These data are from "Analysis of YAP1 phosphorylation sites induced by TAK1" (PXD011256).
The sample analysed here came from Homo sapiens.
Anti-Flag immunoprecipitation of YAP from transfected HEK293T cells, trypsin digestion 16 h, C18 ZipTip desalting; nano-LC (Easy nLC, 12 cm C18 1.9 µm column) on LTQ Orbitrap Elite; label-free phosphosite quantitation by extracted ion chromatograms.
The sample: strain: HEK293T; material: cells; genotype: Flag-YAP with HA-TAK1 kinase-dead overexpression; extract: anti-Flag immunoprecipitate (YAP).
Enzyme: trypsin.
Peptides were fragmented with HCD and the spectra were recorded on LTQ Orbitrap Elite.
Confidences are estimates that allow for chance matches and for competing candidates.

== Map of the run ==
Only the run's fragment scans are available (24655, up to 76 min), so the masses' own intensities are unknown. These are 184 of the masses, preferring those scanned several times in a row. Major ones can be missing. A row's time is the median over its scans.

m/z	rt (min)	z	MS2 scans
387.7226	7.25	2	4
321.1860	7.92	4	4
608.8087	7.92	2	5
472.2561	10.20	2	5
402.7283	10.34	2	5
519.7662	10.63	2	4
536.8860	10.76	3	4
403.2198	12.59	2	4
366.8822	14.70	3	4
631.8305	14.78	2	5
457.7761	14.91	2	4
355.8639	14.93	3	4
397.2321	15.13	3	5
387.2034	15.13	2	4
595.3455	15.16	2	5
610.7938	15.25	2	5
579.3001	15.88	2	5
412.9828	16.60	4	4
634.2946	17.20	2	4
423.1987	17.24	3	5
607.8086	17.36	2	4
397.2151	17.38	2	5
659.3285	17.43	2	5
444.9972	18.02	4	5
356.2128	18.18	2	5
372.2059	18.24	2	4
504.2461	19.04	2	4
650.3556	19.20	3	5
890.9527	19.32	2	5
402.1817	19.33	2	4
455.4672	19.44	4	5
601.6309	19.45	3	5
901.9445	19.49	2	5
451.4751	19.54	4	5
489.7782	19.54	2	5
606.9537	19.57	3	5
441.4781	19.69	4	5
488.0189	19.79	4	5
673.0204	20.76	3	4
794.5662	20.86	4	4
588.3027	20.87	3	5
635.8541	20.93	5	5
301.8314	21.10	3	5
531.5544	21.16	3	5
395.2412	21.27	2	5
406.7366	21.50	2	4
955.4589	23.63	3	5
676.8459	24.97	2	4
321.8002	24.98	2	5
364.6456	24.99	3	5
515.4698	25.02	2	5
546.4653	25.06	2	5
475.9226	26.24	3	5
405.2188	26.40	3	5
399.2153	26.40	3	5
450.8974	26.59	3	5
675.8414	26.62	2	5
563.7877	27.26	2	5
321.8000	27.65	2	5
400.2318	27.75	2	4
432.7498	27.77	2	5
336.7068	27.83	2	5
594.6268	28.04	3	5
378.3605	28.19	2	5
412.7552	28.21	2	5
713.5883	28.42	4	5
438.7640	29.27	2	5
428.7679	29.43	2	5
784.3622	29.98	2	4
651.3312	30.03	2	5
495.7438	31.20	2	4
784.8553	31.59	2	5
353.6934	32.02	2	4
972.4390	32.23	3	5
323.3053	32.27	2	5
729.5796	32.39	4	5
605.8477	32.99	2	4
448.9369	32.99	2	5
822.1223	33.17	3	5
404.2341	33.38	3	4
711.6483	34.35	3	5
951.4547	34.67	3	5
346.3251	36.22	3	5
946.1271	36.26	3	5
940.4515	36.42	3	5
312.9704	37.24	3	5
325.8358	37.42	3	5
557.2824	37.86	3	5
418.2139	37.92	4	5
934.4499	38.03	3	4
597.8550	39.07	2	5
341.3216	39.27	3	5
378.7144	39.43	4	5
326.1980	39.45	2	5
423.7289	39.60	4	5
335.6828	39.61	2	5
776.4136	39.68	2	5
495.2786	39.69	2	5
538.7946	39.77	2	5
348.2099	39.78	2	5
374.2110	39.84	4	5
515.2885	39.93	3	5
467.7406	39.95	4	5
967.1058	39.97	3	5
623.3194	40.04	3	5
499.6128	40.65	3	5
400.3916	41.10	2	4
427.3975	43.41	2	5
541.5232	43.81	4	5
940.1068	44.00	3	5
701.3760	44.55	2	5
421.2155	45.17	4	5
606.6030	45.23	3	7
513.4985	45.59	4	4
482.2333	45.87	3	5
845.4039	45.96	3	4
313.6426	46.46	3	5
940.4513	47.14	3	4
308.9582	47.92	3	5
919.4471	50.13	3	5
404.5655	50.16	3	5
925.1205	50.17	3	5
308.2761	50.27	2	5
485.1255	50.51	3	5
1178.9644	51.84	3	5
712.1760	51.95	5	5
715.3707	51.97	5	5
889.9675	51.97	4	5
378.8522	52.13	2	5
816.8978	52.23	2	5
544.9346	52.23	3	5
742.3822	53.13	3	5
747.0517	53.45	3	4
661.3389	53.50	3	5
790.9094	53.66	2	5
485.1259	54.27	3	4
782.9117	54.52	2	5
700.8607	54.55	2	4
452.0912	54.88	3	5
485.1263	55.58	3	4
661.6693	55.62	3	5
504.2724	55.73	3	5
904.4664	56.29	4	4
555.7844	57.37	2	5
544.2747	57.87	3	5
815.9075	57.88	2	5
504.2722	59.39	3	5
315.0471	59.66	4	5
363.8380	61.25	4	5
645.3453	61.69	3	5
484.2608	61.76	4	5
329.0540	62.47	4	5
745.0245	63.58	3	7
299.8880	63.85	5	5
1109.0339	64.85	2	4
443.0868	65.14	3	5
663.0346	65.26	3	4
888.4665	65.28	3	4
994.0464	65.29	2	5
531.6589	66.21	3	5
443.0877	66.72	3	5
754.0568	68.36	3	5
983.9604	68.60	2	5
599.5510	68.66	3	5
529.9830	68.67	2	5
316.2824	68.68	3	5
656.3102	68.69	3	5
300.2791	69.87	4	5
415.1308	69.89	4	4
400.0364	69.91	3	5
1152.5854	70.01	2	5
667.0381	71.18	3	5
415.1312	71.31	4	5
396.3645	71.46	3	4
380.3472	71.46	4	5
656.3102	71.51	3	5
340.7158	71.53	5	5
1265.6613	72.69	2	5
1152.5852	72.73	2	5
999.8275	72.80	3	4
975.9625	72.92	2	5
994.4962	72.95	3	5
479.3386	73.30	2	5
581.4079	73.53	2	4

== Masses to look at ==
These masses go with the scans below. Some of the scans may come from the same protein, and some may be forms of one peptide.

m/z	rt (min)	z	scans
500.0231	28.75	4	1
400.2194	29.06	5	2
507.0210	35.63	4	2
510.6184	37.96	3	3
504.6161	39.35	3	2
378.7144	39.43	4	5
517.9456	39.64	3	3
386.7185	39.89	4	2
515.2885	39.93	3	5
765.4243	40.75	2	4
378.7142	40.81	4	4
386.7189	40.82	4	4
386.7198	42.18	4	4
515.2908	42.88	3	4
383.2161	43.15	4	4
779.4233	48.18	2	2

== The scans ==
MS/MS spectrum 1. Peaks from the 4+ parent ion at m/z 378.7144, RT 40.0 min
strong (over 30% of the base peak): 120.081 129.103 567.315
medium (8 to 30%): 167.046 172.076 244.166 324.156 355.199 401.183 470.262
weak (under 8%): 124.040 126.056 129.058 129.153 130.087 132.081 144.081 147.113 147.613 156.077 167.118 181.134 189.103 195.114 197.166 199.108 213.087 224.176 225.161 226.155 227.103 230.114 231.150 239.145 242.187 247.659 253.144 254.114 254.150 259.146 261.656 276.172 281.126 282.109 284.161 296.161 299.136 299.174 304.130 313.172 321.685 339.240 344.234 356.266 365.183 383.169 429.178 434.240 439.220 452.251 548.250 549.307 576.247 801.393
Explained peaks: 147.11 -> y1 +K; 244.17 -> y2 +P; 470.26 -> y4 +PE; 567.32 -> y5 +P; 284.16 -> y5++; 242.19 -> b2 +KL; 339.24 -> b3 +P; 129.10 -> y1-H2O; 130.09 -> y1-NH3; 226.16 -> y2-H2O; 355.20 -> y3-H2O; 452.25 -> y4-H2O; 549.31 -> y5-H2O; 224.18 -> b2-H2O; 225.16 -> b2-NH3; 253.14 -> b5-H2O++; 282.11 -> internal PD[Dehydrated]S; 324.16 -> internal PPE; 429.18 -> internal PD[Dehydrated]SF; 576.25 -> internal PD[Dehydrated]SFF; 120.08 -> F immonium
Putative peptide: KLPD[Dehydrated]SFFKPPEPK, low, 50%; or KLPDS[Dehydrated]FFKPPEPK, very low, 35%
From: Transcriptional coactivator YAP1 (YAP1, P46937)

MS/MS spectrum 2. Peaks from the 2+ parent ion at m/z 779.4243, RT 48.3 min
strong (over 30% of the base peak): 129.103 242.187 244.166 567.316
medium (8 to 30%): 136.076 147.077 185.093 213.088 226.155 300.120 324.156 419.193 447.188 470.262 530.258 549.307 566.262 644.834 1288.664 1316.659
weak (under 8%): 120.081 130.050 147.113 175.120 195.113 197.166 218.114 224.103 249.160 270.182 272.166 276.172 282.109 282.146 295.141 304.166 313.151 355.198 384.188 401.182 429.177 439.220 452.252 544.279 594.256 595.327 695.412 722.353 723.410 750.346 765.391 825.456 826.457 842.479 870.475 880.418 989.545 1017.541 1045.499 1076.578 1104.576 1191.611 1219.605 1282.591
Explained peaks: -
Putative peptide: unknown

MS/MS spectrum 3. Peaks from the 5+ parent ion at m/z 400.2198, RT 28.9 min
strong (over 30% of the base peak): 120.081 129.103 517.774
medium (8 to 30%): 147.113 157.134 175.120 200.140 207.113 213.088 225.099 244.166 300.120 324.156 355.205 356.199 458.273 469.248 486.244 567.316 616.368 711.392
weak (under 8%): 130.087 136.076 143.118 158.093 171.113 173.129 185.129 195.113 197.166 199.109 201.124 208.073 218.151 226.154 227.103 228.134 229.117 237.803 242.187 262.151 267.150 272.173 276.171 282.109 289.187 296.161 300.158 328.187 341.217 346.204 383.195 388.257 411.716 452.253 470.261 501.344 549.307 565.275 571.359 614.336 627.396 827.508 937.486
Explained peaks: 175.12 -> y1 +R; 262.15 -> y2 +S; 486.24 -> y4 +SH; 614.34 -> y5 +K; 711.39 -> y6 +P; 356.20 -> y6++; 237.80 -> y6+++; 937.49 -> y8 +PE; 469.25 -> y8++; 517.77 -> y9++ +P; 242.19 -> b2 +KL; 158.09 -> y1-NH3; 411.72 -> y7-H2O++; 282.11 -> internal PDS-H2O; 300.12 -> internal PDS; 324.16 -> internal PPE; 452.25 -> internal KPPE; 549.31 -> internal PPEPK; 120.08 -> F immonium
Putative peptide: KLPDSFFKPPEPKSHSR, very high, 99%
From: Transcriptional coactivator YAP1 (YAP1, P46937)

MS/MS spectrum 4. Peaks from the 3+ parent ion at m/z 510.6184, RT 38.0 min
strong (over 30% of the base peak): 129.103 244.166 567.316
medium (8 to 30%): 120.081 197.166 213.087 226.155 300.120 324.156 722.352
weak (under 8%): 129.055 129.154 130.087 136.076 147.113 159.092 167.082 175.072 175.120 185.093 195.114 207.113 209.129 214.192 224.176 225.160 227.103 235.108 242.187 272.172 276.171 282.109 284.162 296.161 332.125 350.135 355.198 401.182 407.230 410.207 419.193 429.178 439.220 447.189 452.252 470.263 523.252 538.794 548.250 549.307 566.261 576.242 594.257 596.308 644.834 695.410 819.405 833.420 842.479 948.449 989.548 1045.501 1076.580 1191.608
Compared with scan 3, this peptide measures about 467.23 Da lighter. Shared peaks include scan 3's b2. Moved by the same mass, divided by the ion's charge: scan 3's y6 to 244.17 (y2 here), y8 to 470.26 (y4 here), y9++ to 284.16 (y5++ here).
Explained peaks: 147.11 -> y1 +K; 244.17 -> y2 +P; 470.26 -> y4 +PE; 567.32 -> y5 +P; 284.16 -> y5++; 695.41 -> y6 +K; 842.48 -> y7 +F; 989.55 -> y8 +F; 1076.58 -> y9 +S; 538.79 -> y9++; 1191.61 -> y10 +D; 596.31 -> y10++; 644.83 -> y11++ +P; 242.19 -> b2 +KL; 129.10 -> y1-H2O; 130.09 -> y1-NH3; 226.16 -> y2-H2O; 355.20 -> y3-H2O; 452.25 -> y4-H2O; 549.31 -> y5-H2O; 224.18 -> b2-H2O; 225.16 -> b2-NH3; 214.19 -> a2; 282.11 -> internal PDS-H2O; 300.12 -> internal PDS; 324.16 -> internal PPE; 332.13 -> internal DSF-H2O; 350.14 -> internal DSF; 447.19 -> internal PDSF; 594.26 -> internal PDSFF; 722.35 -> internal PDSFFK; 120.08 -> F immonium
Putative peptide: KLPDSFFKPPEPK, very high, 99%
From: Transcriptional coactivator YAP1 (YAP1, P46937)

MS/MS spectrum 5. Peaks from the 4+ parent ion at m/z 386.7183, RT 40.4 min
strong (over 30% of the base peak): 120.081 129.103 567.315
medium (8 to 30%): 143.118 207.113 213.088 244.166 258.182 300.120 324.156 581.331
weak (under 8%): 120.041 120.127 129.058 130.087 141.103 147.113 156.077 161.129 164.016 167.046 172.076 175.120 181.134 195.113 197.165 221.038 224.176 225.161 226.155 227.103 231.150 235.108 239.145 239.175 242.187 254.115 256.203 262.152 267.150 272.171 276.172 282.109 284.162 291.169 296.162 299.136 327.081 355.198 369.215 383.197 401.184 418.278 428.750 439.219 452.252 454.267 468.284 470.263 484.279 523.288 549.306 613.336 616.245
Relative to scan 4, the neutral mass is about 14.01 Da heavier. Shared peaks include that scan's b2, y1, y2, y4, y5 and y5++.
Explained peaks: 147.11 -> y1 +K; 244.17 -> y2 +P; 470.26 -> y4 +PE; 567.32 -> y5 +P; 284.16 -> y5++; 428.75 -> y7++ +FK[Methyl]; 242.19 -> b2 +KL; 454.27 -> b4 +PD; 129.10 -> y1-H2O; 130.09 -> y1-NH3; 226.16 -> y2-H2O; 355.20 -> y3-H2O; 452.25 -> y4-H2O; 549.31 -> y5-H2O; 224.18 -> b2-H2O; 225.16 -> b2-NH3; 523.29 -> b5-H2O; 282.11 -> internal PDS-H2O; 300.12 -> internal PDS; 324.16 -> internal PPE; 120.08 -> F immonium
Putative peptide: KLPDSFFK[Methyl]PPEPK, high, 85%
From: Transcriptional coactivator YAP1 (YAP1, P46937)

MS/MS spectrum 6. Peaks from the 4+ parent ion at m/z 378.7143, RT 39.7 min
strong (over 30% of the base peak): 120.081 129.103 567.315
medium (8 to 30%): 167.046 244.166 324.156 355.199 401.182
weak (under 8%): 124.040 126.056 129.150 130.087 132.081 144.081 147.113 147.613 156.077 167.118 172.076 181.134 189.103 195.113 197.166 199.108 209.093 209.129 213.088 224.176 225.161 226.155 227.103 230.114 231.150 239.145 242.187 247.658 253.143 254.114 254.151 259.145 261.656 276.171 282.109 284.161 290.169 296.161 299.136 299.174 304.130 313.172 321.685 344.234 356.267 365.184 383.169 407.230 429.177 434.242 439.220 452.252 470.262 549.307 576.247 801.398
Explained peaks: 147.11 -> y1 +K; 244.17 -> y2 +P; 470.26 -> y4 +PE; 567.32 -> y5 +P; 284.16 -> y5++; 242.19 -> b2 +KL; 129.10 -> y1-H2O; 130.09 -> y1-NH3; 226.16 -> y2-H2O; 355.20 -> y3-H2O; 452.25 -> y4-H2O; 549.31 -> y5-H2O; 224.18 -> b2-H2O; 225.16 -> b2-NH3; 253.14 -> b5-H2O++; 282.11 -> internal PD[Dehydrated]S; 324.16 -> internal PPE; 429.18 -> internal PD[Dehydrated]SF; 576.25 -> internal PD[Dehydrated]SFF; 120.08 -> F immonium
Putative peptide: KLPD[Dehydrated]SFFKPPEPK, very low, 25%; or KLPDS[Dehydrated]FFKPPEPK, very low, 15%
From: Transcriptional coactivator YAP1 (YAP1, P46937), if the peptide is right

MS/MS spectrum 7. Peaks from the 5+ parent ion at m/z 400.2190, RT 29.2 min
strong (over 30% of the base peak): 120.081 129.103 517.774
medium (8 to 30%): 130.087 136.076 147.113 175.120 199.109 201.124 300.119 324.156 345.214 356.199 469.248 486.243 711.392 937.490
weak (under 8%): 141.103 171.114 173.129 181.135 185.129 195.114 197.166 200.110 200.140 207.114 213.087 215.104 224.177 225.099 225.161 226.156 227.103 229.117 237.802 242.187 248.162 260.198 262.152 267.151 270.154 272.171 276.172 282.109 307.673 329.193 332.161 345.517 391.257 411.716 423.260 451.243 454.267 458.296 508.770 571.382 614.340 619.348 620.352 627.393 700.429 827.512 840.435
The same precursor as scan 3 and at about the same time. Recurring here: scan 3's y4, y5, y6, y6++, y6+++, y8, y8++ and y9++.
Explained peaks: 175.12 -> y1 +R; 262.15 -> y2 +S; 200.11 -> y3++ +H; 486.24 -> y4 +S; 614.34 -> y5 +K; 307.67 -> y5++; 711.39 -> y6 +P; 356.20 -> y6++; 237.80 -> y6+++; 840.44 -> y7 +E; 937.49 -> y8 +P; 469.25 -> y8++; 517.77 -> y9++ +P; 345.52 -> y9+++; 242.19 -> b2 +KL; 454.27 -> b4 +PD; 411.72 -> y7-H2O++; 508.77 -> y9-H2O++; 224.18 -> b2-H2O; 225.16 -> b2-NH3; 195.11 -> internal PP; 199.11 -> internal PE-CO; 213.09 -> internal PD; 225.10 -> internal SH; 226.16 -> internal KP; 227.10 -> internal PE; 276.17 -> internal FK; 282.11 -> internal PDS-H2O; 300.12 -> internal PDS; 324.16 -> internal PPE; 120.08 -> F immonium
Putative peptide: KLPDSFFKPPEPKSHSR, very high, 99%
From: Transcriptional coactivator YAP1 (YAP1, P46937)

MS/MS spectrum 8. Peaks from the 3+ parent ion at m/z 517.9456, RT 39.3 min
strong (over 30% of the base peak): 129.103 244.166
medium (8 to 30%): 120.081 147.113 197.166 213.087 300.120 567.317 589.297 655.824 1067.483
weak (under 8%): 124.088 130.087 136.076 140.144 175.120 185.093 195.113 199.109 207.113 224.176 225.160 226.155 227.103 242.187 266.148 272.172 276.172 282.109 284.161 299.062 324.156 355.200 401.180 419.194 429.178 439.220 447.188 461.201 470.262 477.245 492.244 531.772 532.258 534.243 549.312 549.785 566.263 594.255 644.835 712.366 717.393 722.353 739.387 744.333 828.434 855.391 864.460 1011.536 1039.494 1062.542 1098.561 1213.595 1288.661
Compared with scan 4, the neutral mass is about 21.98 Da heavier. Recurring here: scan 4's b2, y1 and y2. Shifted by that mass: that scan's y4 to 492.24, y5 to 589.30, y6 to 717.39, y7 to 864.46, y8 to 1011.54.
Explained peaks: 147.11 -> y1 +K; 244.17 -> y2 +P; 492.24 -> y4 +PE[Cation:Na]; 589.30 -> y5 +P; 717.39 -> y6 +K; 864.46 -> y7 +F; 1011.54 -> y8 +F; 1098.56 -> y9 +S; 549.79 -> y9++; 1213.60 -> y10 +D; 655.82 -> y11++ +P; 712.37 -> y12++ +L; 242.19 -> b2 +KL; 129.10 -> y1-H2O; 130.09 -> y1-NH3; 226.16 -> y2-H2O; 224.18 -> b2-H2O; 225.16 -> b2-NH3; 282.11 -> internal PDS-H2O; 300.12 -> internal PDS; 447.19 -> internal PDSF; 594.26 -> internal PDSFF; 722.35 -> internal PDSFFK; 120.08 -> F immonium
Putative peptide: KLPDSFFKPPEPK, carrying a sodium ion in place of a proton (+21.982 Da) at an undetermined site, high, 90%
From: Transcriptional coactivator YAP1 (YAP1, P46937)

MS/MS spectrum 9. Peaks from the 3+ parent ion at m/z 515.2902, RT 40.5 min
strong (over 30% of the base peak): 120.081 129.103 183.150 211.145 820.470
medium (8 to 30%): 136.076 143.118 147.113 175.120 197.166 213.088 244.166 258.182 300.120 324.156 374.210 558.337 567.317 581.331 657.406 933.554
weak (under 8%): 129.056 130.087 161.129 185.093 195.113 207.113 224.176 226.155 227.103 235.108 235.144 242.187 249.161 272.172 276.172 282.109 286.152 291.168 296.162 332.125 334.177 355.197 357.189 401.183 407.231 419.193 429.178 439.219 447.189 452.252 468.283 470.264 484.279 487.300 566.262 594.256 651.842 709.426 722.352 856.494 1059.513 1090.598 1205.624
The same neutral mass as scan 5, at another charge and at about the same time. Shared peaks include scan 5's b2, y1, y2, y4 and y5.
Explained peaks: 147.11 -> y1 +K; 244.17 -> y2 +P; 470.26 -> y4 +PE; 567.32 -> y5 +P; 709.43 -> y6 +K[Methyl]; 856.49 -> y7 +F; 1090.60 -> y9 +SF; 1205.62 -> y10 +D; 651.84 -> y11++ +P; 242.19 -> b2 +KL; 129.10 -> y1-H2O; 130.09 -> y1-NH3; 226.16 -> y2-H2O; 355.20 -> y3-H2O; 452.25 -> y4-H2O; 224.18 -> b2-H2O; 120.08 -> F immonium
Putative peptide: KLPDSFFK[Methyl]PPEPK, low, 60%; or KLPDSFFKPPE[Methyl]PK, very low, 15%
From: Transcriptional coactivator YAP1 (YAP1, P46937), if the peptide is right

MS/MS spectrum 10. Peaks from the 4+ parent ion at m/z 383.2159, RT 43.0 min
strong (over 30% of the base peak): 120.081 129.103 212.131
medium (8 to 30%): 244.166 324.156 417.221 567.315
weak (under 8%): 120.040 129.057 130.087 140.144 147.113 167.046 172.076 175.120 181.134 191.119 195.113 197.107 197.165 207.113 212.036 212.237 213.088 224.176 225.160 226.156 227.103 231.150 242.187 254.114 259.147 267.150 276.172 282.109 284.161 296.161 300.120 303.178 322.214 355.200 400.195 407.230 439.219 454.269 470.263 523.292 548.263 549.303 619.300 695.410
The same neutral mass as scan 4, in a different charge state, but 5 min later. Shared peaks include that scan's b2, y1, y2, y4, y5, y5++ and y6.
Explained peaks: 147.11 -> y1 +K; 244.17 -> y2 +P; 470.26 -> y4 +PE; 567.32 -> y5 +P; 284.16 -> y5++; 695.41 -> y6 +K; 242.19 -> b2 +KL; 454.27 -> b4 +PD; 129.10 -> y1-H2O; 130.09 -> y1-NH3; 226.16 -> y2-H2O; 355.20 -> y3-H2O; 549.30 -> y5-H2O; 224.18 -> b2-H2O; 225.16 -> b2-NH3; 322.21 -> b3-NH3; 523.29 -> b5-H2O; 282.11 -> internal PDS-H2O; 300.12 -> internal PDS; 324.16 -> internal PPE; 120.08 -> F immonium
Putative peptide: KLPDSFFKPPEPK, very high, 99%
From: Transcriptional coactivator YAP1 (YAP1, P46937)

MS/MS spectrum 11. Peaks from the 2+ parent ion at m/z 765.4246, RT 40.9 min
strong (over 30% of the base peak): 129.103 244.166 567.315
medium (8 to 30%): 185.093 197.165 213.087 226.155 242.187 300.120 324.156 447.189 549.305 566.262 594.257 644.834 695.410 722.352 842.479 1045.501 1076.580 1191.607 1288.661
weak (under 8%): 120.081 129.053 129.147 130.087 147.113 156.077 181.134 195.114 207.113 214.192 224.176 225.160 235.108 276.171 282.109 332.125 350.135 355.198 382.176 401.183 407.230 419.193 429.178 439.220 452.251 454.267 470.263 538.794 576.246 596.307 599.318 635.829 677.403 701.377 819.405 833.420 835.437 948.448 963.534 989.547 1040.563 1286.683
Same neutral mass as scan 10, at another charge, but 2 min earlier. Recurring here: scan 10's b2, b4, y1, y2, y4, y5 and y6.
Explained peaks: 147.11 -> y1 +K; 244.17 -> y2 +P; 470.26 -> y4 +PE; 567.32 -> y5 +P; 695.41 -> y6 +K; 842.48 -> y7 +F; 989.55 -> y8 +F; 1076.58 -> y9 +S; 538.79 -> y9++; 1191.61 -> y10 +D; 596.31 -> y10++; 1288.66 -> y11 +P; 644.83 -> y11++; 701.38 -> y12++ +L; 242.19 -> b2 +KL; 454.27 -> b4 +PD; 835.44 -> b7 +SFF; 963.53 -> b8 +K; 1286.68 -> b11 +PPE; 129.10 -> y1-H2O; 130.09 -> y1-NH3; 226.16 -> y2-H2O; 355.20 -> y3-H2O; 452.25 -> y4-H2O; 549.31 -> y5-H2O; 677.40 -> y6-H2O; 635.83 -> y11-H2O++; 224.18 -> b2-H2O; 225.16 -> b2-NH3; 214.19 -> a2; 185.09 -> internal PD-CO; 195.11 -> internal PP; 207.11 -> internal SF-CO; 213.09 -> internal PD; 235.11 -> internal SF; 276.17 -> internal FK; 282.11 -> internal PDS-H2O; 300.12 -> internal PDS; 324.16 -> internal PPE; 332.13 -> internal DSF-H2O; 350.14 -> internal DSF; 382.18 -> internal SFF; 447.19 -> internal PDSF; 594.26 -> internal PDSFF; 722.35 -> internal PDSFFK; 120.08 -> F immonium
Putative peptide: KLPDSFFKPPEPK, very high, 99%
From: Transcriptional coactivator YAP1 (YAP1, P46937)

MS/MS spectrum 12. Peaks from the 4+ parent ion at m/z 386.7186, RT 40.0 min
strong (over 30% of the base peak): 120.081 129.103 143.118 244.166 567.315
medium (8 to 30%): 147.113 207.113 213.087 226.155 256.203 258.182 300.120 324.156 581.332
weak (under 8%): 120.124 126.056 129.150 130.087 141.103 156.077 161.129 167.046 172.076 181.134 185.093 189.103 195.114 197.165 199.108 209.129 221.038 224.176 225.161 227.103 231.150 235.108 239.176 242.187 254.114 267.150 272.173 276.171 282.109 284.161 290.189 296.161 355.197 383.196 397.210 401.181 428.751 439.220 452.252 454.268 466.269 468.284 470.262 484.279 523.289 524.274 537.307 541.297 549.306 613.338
Same precursor as scan 5 and at about the same time. The peaks in common include scan 5's b2, b4, y1, y2, y4, y5, y5++ and y7++.
Explained peaks: 147.11 -> y1 +K; 244.17 -> y2 +P; 470.26 -> y4 +PE; 567.32 -> y5 +P; 284.16 -> y5++; 428.75 -> y7++ +FK[Methyl]; 242.19 -> b2 +KL; 454.27 -> b4 +PD; 541.30 -> b5 +S; 129.10 -> y1-H2O; 130.09 -> y1-NH3; 226.16 -> y2-H2O; 355.20 -> y3-H2O; 452.25 -> y4-H2O; 549.31 -> y5-H2O; 224.18 -> b2-H2O; 225.16 -> b2-NH3; 523.29 -> b5-H2O; 524.27 -> b5-NH3; 185.09 -> internal PD-CO; 195.11 -> internal PP; 199.11 -> internal PE-CO; 207.11 -> internal SF-CO; 213.09 -> internal PD; 227.10 -> internal PE; 235.11 -> internal SF; 282.11 -> internal PDS-H2O; 290.19 -> internal FK[Methyl]; 300.12 -> internal PDS; 324.16 -> internal PPE; 466.27 -> internal K[Methyl]PPE; 120.08 -> F immonium
Putative peptide: KLPDSFFK[Methyl]PPEPK, high, 85%
From: Transcriptional coactivator YAP1 (YAP1, P46937)

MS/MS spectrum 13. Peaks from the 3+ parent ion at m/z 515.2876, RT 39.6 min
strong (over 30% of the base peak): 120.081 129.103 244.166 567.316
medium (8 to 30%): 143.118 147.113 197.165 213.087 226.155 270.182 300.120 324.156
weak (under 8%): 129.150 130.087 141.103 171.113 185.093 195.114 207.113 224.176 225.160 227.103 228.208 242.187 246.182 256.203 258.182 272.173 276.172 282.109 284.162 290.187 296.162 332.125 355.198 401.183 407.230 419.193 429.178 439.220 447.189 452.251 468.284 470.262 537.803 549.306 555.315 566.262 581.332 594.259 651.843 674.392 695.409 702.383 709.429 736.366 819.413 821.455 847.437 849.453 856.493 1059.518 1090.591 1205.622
Explained peaks: -
Putative peptide: not identified

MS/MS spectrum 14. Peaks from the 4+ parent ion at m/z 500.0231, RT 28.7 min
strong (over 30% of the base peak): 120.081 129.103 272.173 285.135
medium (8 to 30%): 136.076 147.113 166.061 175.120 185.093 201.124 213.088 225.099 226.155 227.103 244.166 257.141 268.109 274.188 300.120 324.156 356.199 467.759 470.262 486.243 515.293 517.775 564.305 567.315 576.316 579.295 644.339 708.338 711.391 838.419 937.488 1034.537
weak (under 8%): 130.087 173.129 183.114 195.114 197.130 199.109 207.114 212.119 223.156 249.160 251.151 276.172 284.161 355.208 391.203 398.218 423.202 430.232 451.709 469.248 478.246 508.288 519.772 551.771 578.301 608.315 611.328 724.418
Same neutral mass as scan 3, at another charge and at about the same time. Shared peaks include that scan's y1, y4, y6, y6++, y8, y8++ and y9++.
Explained peaks: 175.12 -> y1 +R; 486.24 -> y4 +SHS; 711.39 -> y6 +PK; 356.20 -> y6++; 937.49 -> y8 +PE; 469.25 -> y8++; 1034.54 -> y9 +P; 517.78 -> y9++; 300.12 -> internal PDS; 324.16 -> internal PPE; 120.08 -> F immonium
Putative peptide: KLPDSFFKPPEPKSHSR, high, 90%
From: Transcriptional coactivator YAP1 (YAP1, P46937)

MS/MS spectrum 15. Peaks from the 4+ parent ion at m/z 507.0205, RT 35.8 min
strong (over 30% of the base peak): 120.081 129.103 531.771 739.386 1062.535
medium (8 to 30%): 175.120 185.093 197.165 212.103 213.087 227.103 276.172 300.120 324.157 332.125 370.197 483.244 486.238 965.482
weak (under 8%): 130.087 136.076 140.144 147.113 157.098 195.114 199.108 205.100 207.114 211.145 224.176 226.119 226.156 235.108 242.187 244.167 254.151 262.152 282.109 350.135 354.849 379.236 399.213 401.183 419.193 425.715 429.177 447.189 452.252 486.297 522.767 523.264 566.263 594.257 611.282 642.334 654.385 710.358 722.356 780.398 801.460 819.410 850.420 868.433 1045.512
Compared with scan 14, the neutral mass is about 27.99 Da heavier. The peaks in common include scan 14's y1 and y4. Moved by the same mass, divided by the ion's charge: scan 14's y6 to 739.39, y6++ to 370.20, y8 to 965.48, y8++ to 483.24, y9 to 1062.54.
Explained peaks: 175.12 -> y1 +R; 262.15 -> y2 +S; 399.21 -> y3 +H; 486.24 -> y4 +S; 642.33 -> y5 +K[Formyl]; 739.39 -> y6 +P; 370.20 -> y6++; 868.43 -> y7 +E; 965.48 -> y8 +P; 483.24 -> y8++; 1062.54 -> y9 +P; 531.77 -> y9++; 354.85 -> y9+++; 242.19 -> b2 +KL; 722.36 -> y6-NH3; 850.42 -> y7-H2O; 425.72 -> y7-H2O++; 1045.51 -> y9-NH3; 522.77 -> y9-H2O++; 523.26 -> y9-NH3++; 224.18 -> b2-H2O; 185.09 -> internal PD-CO; 195.11 -> internal PP; 199.11 -> internal PE-CO; 207.11 -> internal SF-CO; 211.15 -> internal LP; 213.09 -> internal PD; 226.16 -> internal KP; 227.10 -> internal PE; 235.11 -> internal SF; 254.15 -> internal PK[Formyl]; 276.17 -> internal FK; 282.11 -> internal PDS-H2O; 300.12 -> internal PDS; 324.16 -> internal PPE; 332.13 -> internal DSF-H2O; 350.14 -> internal DSF; 447.19 -> internal PDSF; 452.25 -> internal KPPE; 594.26 -> internal PDSFF; 120.08 -> F immonium
Putative peptide: KLPDSFFKPPEPK[Formyl]SHSR, high, 90%
From: Transcriptional coactivator YAP1 (YAP1, P46937)

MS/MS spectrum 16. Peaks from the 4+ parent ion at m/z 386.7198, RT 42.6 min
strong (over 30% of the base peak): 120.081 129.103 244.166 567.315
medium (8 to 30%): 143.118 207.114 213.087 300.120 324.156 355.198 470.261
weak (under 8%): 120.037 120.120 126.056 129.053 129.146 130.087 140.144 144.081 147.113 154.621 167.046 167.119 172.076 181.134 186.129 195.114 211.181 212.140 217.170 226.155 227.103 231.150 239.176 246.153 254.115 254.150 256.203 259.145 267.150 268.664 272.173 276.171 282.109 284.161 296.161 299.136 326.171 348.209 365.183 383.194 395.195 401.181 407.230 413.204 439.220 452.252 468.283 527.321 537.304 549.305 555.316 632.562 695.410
The same precursor as scan 12, but 3 min later. A modification may sit on another residue here, which would move the fragments between the two sites. The peaks in common include scan 12's y1, y2, y4, y5 and y5++.
Explained peaks: 147.11 -> y1 +K; 244.17 -> y2 +P; 470.26 -> y4 +PE; 567.32 -> y5 +P; 284.16 -> y5++; 695.41 -> y6 +K; 348.21 -> y6++; 256.20 -> b2 +K[Methyl]L; 468.28 -> b4 +PD; 555.32 -> b5 +S; 129.10 -> y1-H2O; 130.09 -> y1-NH3; 226.16 -> y2-H2O; 355.20 -> y3-H2O; 452.25 -> y4-H2O; 549.31 -> y5-H2O; 239.18 -> b2-NH3; 537.30 -> b5-H2O; 527.32 -> a5; 167.12 -> internal PP-CO; 195.11 -> internal PP; 213.09 -> internal PD; 227.10 -> internal PE; 276.17 -> internal FK; 282.11 -> internal PDS-H2O; 300.12 -> internal PDS; 324.16 -> internal PPE; 326.17 -> internal LPD; 413.20 -> internal LPDS; 120.08 -> F immonium
Putative peptide: K[Methyl]LPDSFFKPPEPK, high, 90%
From: Transcriptional coactivator YAP1 (YAP1, P46937)

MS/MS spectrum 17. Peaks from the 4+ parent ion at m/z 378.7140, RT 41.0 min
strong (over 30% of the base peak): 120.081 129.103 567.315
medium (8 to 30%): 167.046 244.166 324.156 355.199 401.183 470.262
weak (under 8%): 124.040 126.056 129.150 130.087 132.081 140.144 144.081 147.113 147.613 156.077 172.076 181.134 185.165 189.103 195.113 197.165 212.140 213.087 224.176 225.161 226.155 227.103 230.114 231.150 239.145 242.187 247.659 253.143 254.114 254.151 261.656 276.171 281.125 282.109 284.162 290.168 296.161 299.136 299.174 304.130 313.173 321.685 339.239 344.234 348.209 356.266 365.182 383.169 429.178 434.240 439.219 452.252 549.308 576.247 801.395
Against scan 4, this peptide measures about 18.01 Da lighter. Shared peaks include that scan's b2, y1, y2, y4, y5 and y5++.
Explained peaks: 147.11 -> y1 +K; 244.17 -> y2 +P; 470.26 -> y4 +PE; 567.32 -> y5 +P; 284.16 -> y5++; 348.21 -> y6++ +K; 242.19 -> b2 +KL; 339.24 -> b3 +P; 129.10 -> y1-H2O; 130.09 -> y1-NH3; 226.16 -> y2-H2O; 355.20 -> y3-H2O; 452.25 -> y4-H2O; 549.31 -> y5-H2O; 224.18 -> b2-H2O; 225.16 -> b2-NH3; 253.14 -> b5-H2O++; 282.11 -> internal PD[Dehydrated]S; 324.16 -> internal PPE; 429.18 -> internal PD[Dehydrated]SF; 576.25 -> internal PD[Dehydrated]SFF; 120.08 -> F immonium
Putative peptide: KLPD[Dehydrated]SFFKPPEPK, low, 55%; or KLPDS[Dehydrated]FFKPPEPK, very low, 35%
From: Transcriptional coactivator YAP1 (YAP1, P46937)

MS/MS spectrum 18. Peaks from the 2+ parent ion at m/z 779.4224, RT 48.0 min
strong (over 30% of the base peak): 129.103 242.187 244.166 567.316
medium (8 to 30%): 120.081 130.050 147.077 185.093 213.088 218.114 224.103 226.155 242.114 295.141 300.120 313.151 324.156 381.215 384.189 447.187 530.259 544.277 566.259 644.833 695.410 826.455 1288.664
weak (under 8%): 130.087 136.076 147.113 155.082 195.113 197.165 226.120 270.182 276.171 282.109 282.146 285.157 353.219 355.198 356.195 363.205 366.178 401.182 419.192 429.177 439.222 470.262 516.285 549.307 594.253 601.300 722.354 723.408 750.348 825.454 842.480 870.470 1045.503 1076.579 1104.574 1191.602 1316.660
Explained peaks: -
Putative peptide: unknown

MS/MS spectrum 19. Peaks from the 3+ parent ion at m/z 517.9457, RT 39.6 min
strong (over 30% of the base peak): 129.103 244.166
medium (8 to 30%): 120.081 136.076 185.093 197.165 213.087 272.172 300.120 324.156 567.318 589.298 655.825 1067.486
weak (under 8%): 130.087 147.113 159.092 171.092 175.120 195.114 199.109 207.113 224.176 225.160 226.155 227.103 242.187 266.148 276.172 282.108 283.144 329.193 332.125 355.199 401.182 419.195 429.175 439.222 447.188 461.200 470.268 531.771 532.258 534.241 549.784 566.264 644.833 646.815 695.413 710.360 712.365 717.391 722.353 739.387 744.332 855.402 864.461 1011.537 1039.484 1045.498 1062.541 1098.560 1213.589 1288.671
Explained peaks: -
Putative peptide: unknown

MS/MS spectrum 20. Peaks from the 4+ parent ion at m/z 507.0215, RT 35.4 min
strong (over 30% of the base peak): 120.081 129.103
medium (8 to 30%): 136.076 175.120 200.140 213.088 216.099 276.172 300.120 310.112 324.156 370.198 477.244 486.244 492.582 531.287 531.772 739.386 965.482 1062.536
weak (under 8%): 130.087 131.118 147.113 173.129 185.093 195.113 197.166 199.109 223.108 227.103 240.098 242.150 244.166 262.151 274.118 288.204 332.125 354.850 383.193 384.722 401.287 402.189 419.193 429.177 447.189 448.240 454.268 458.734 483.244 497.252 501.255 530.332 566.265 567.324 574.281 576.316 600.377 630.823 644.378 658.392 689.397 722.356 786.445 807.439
Explained peaks: 175.12 -> y1 +R; 262.15 -> y2 +S; 486.24 -> y4 +SH; 739.39 -> y6 +PK[Formyl]; 370.20 -> y6++; 965.48 -> y8 +PE; 483.24 -> y8++; 1062.54 -> y9 +P; 531.77 -> y9++; 354.85 -> y9+++; 454.27 -> b4; 722.36 -> y6-NH3; 300.12 -> internal PDS; 324.16 -> internal PPE; 383.19 -> internal EPK[Formyl]; 447.19 -> internal PDSF; 120.08 -> F immonium
Putative peptide: KLPDSFFKPPEPK[Formyl]SHSR, low, 40%
From: Transcriptional coactivator YAP1 (YAP1, P46937), if the peptide is right

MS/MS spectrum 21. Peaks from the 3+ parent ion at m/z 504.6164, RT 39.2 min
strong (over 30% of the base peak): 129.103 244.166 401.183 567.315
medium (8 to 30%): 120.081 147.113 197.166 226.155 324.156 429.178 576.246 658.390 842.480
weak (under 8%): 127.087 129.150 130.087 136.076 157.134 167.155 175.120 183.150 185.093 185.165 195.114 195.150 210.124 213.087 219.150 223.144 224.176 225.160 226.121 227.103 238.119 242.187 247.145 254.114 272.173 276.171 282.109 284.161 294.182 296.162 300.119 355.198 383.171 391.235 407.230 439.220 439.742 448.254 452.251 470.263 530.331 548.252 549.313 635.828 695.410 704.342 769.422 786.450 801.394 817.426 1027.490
Against scan 4, this peptide measures about 18.01 Da lighter. The peaks in common include that scan's b2, y1, y2, y4, y5, y5++, y6 and y7. Moved by the same mass, divided by the ion's charge: scan 4's y11++ to 635.83.
Explained peaks: 147.11 -> y1 +K; 244.17 -> y2 +P; 470.26 -> y4 +PE; 567.32 -> y5 +P; 284.16 -> y5++; 695.41 -> y6 +K; 842.48 -> y7 +F; 635.83 -> y11++; 242.19 -> b2 +KL; 817.43 -> b7; 129.10 -> y1-H2O; 130.09 -> y1-NH3; 226.16 -> y2-H2O; 355.20 -> y3-H2O; 452.25 -> y4-H2O; 224.18 -> b2-H2O; 225.16 -> b2-NH3; 282.11 -> internal PD[Dehydrated]S; 324.16 -> internal PPE; 429.18 -> internal PD[Dehydrated]SF; 576.25 -> internal PD[Dehydrated]SFF; 704.34 -> internal PD[Dehydrated]SFFK; 120.08 -> F immonium
Putative peptide: KLPD[Dehydrated]SFFKPPEPK, low, 50%; or KLPDS[Dehydrated]FFKPPEPK, very low, 35%
From: Transcriptional coactivator YAP1 (YAP1, P46937)

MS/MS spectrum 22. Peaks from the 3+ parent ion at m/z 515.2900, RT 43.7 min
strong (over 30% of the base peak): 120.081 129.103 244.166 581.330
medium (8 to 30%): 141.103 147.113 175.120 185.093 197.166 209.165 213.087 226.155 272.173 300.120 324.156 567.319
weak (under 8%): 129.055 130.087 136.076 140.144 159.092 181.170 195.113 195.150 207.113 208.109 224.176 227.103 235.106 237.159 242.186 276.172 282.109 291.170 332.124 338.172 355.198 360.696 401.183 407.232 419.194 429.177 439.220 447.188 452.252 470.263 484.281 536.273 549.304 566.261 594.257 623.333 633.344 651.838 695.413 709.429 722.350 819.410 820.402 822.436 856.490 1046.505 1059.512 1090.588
Same neutral mass as scan 16, in a different charge state. A modification may sit on another residue here, which would move the fragments between the two sites. Shared peaks include scan 16's y1, y2, y4 and y5.
Explained peaks: 147.11 -> y1 +K; 244.17 -> y2 +P; 470.26 -> y4 +PE; 567.32 -> y5 +P; 709.43 -> y6 +K[Methyl]; 856.49 -> y7 +F; 1090.59 -> y9 +SF; 651.84 -> y11++ +PD; 242.19 -> b2 +KL; 129.10 -> y1-H2O; 130.09 -> y1-NH3; 226.16 -> y2-H2O; 355.20 -> y3-H2O; 452.25 -> y4-H2O; 549.30 -> y5-H2O; 224.18 -> b2-H2O; 282.11 -> internal PDS-H2O; 300.12 -> internal PDS; 324.16 -> internal PPE; 447.19 -> internal PDSF; 594.26 -> internal PDSFF; 120.08 -> F immonium
Putative peptide: KLPDSFFK[Methyl]PPEPK, moderate, 80%
From: Transcriptional coactivator YAP1 (YAP1, P46937), if the peptide is right

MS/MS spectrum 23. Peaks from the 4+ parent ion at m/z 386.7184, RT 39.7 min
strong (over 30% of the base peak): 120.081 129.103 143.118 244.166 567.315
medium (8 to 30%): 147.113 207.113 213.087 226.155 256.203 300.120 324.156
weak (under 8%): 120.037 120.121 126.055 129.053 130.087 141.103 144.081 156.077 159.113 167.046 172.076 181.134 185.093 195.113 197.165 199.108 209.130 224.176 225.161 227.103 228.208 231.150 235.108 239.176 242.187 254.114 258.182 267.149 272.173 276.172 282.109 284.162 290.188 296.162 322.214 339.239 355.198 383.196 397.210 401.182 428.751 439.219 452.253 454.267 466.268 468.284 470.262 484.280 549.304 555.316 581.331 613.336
Same precursor as scan 5. A modification may sit on another residue here, which would move the fragments between the two sites. The peaks in common include that scan's b2, y1, y2, y4, y5 and y5++.
Explained peaks: 147.11 -> y1 +K; 244.17 -> y2 +P; 470.26 -> y4 +PE; 567.32 -> y5 +P; 284.16 -> y5++; 242.19 -> b2 +KL; 339.24 -> b3 +P; 468.28 -> b4 +D[Methyl]; 555.32 -> b5 +S; 129.10 -> y1-H2O; 130.09 -> y1-NH3; 226.16 -> y2-H2O; 355.20 -> y3-H2O; 452.25 -> y4-H2O; 549.30 -> y5-H2O; 224.18 -> b2-H2O; 225.16 -> b2-NH3; 322.21 -> b3-NH3; 195.11 -> internal PP; 199.11 -> internal PD[Methyl]-CO; 207.11 -> internal SF-CO; 227.10 -> internal PD[Methyl]; 235.11 -> internal SF; 276.17 -> internal FK; 324.16 -> internal PPE; 120.08 -> F immonium
Putative peptide: KLPD[Methyl]SFFKPPEPK, low, 50%; or KLPDSFFK[Methyl]PPEPK, very low, 25%; or K[Methyl]LPDSFFKPPEPK, very low, 10%
From: Transcriptional coactivator YAP1 (YAP1, P46937)

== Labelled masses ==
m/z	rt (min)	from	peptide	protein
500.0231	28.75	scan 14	KLPDSFFKPPEPKSHSR	YAP1
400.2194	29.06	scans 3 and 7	KLPDSFFKPPEPKSHSR	YAP1
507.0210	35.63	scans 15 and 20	KLPDSFFKPPEPK[Formyl]SHSR	YAP1
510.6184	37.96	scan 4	KLPDSFFKPPEPK	YAP1
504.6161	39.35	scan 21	KLPD[Dehydrated]SFFKPPEPK (site uncertain)	YAP1
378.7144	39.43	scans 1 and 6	KLPD[Dehydrated]SFFKPPEPK (site uncertain)	YAP1
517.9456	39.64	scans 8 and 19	KLPDSFFKPPEPK with a sodium ion in place of a proton (+21.982 Da) (unlocalised)	YAP1
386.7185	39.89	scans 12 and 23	KLPDSFFK[Methyl]PPEPK	YAP1
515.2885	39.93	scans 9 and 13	KLPDSFFK[Methyl]PPEPK (uncertain)	YAP1, if the peptide is right
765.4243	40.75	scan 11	KLPDSFFKPPEPK	YAP1
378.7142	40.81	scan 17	KLPD[Dehydrated]SFFKPPEPK (site uncertain)	YAP1
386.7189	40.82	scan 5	KLPDSFFK[Methyl]PPEPK	YAP1
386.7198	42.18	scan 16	K[Methyl]LPDSFFKPPEPK	YAP1
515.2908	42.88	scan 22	KLPDSFFK[Methyl]PPEPK (uncertain)	YAP1, if the peptide is right
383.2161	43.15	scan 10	KLPDSFFKPPEPK	YAP1
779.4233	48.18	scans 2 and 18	no label	-

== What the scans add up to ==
- Scans 1, 3, 4, 5, 7, 8, 10, 11, 12, 14, 15, 16, 17, 21 and 23: 2 peptides of Transcriptional coactivator YAP1 (YAP1, P46937). These scans cover residues 90-106 of its 504 residues. Scans 6, 9, 20 and 22 may belong here too.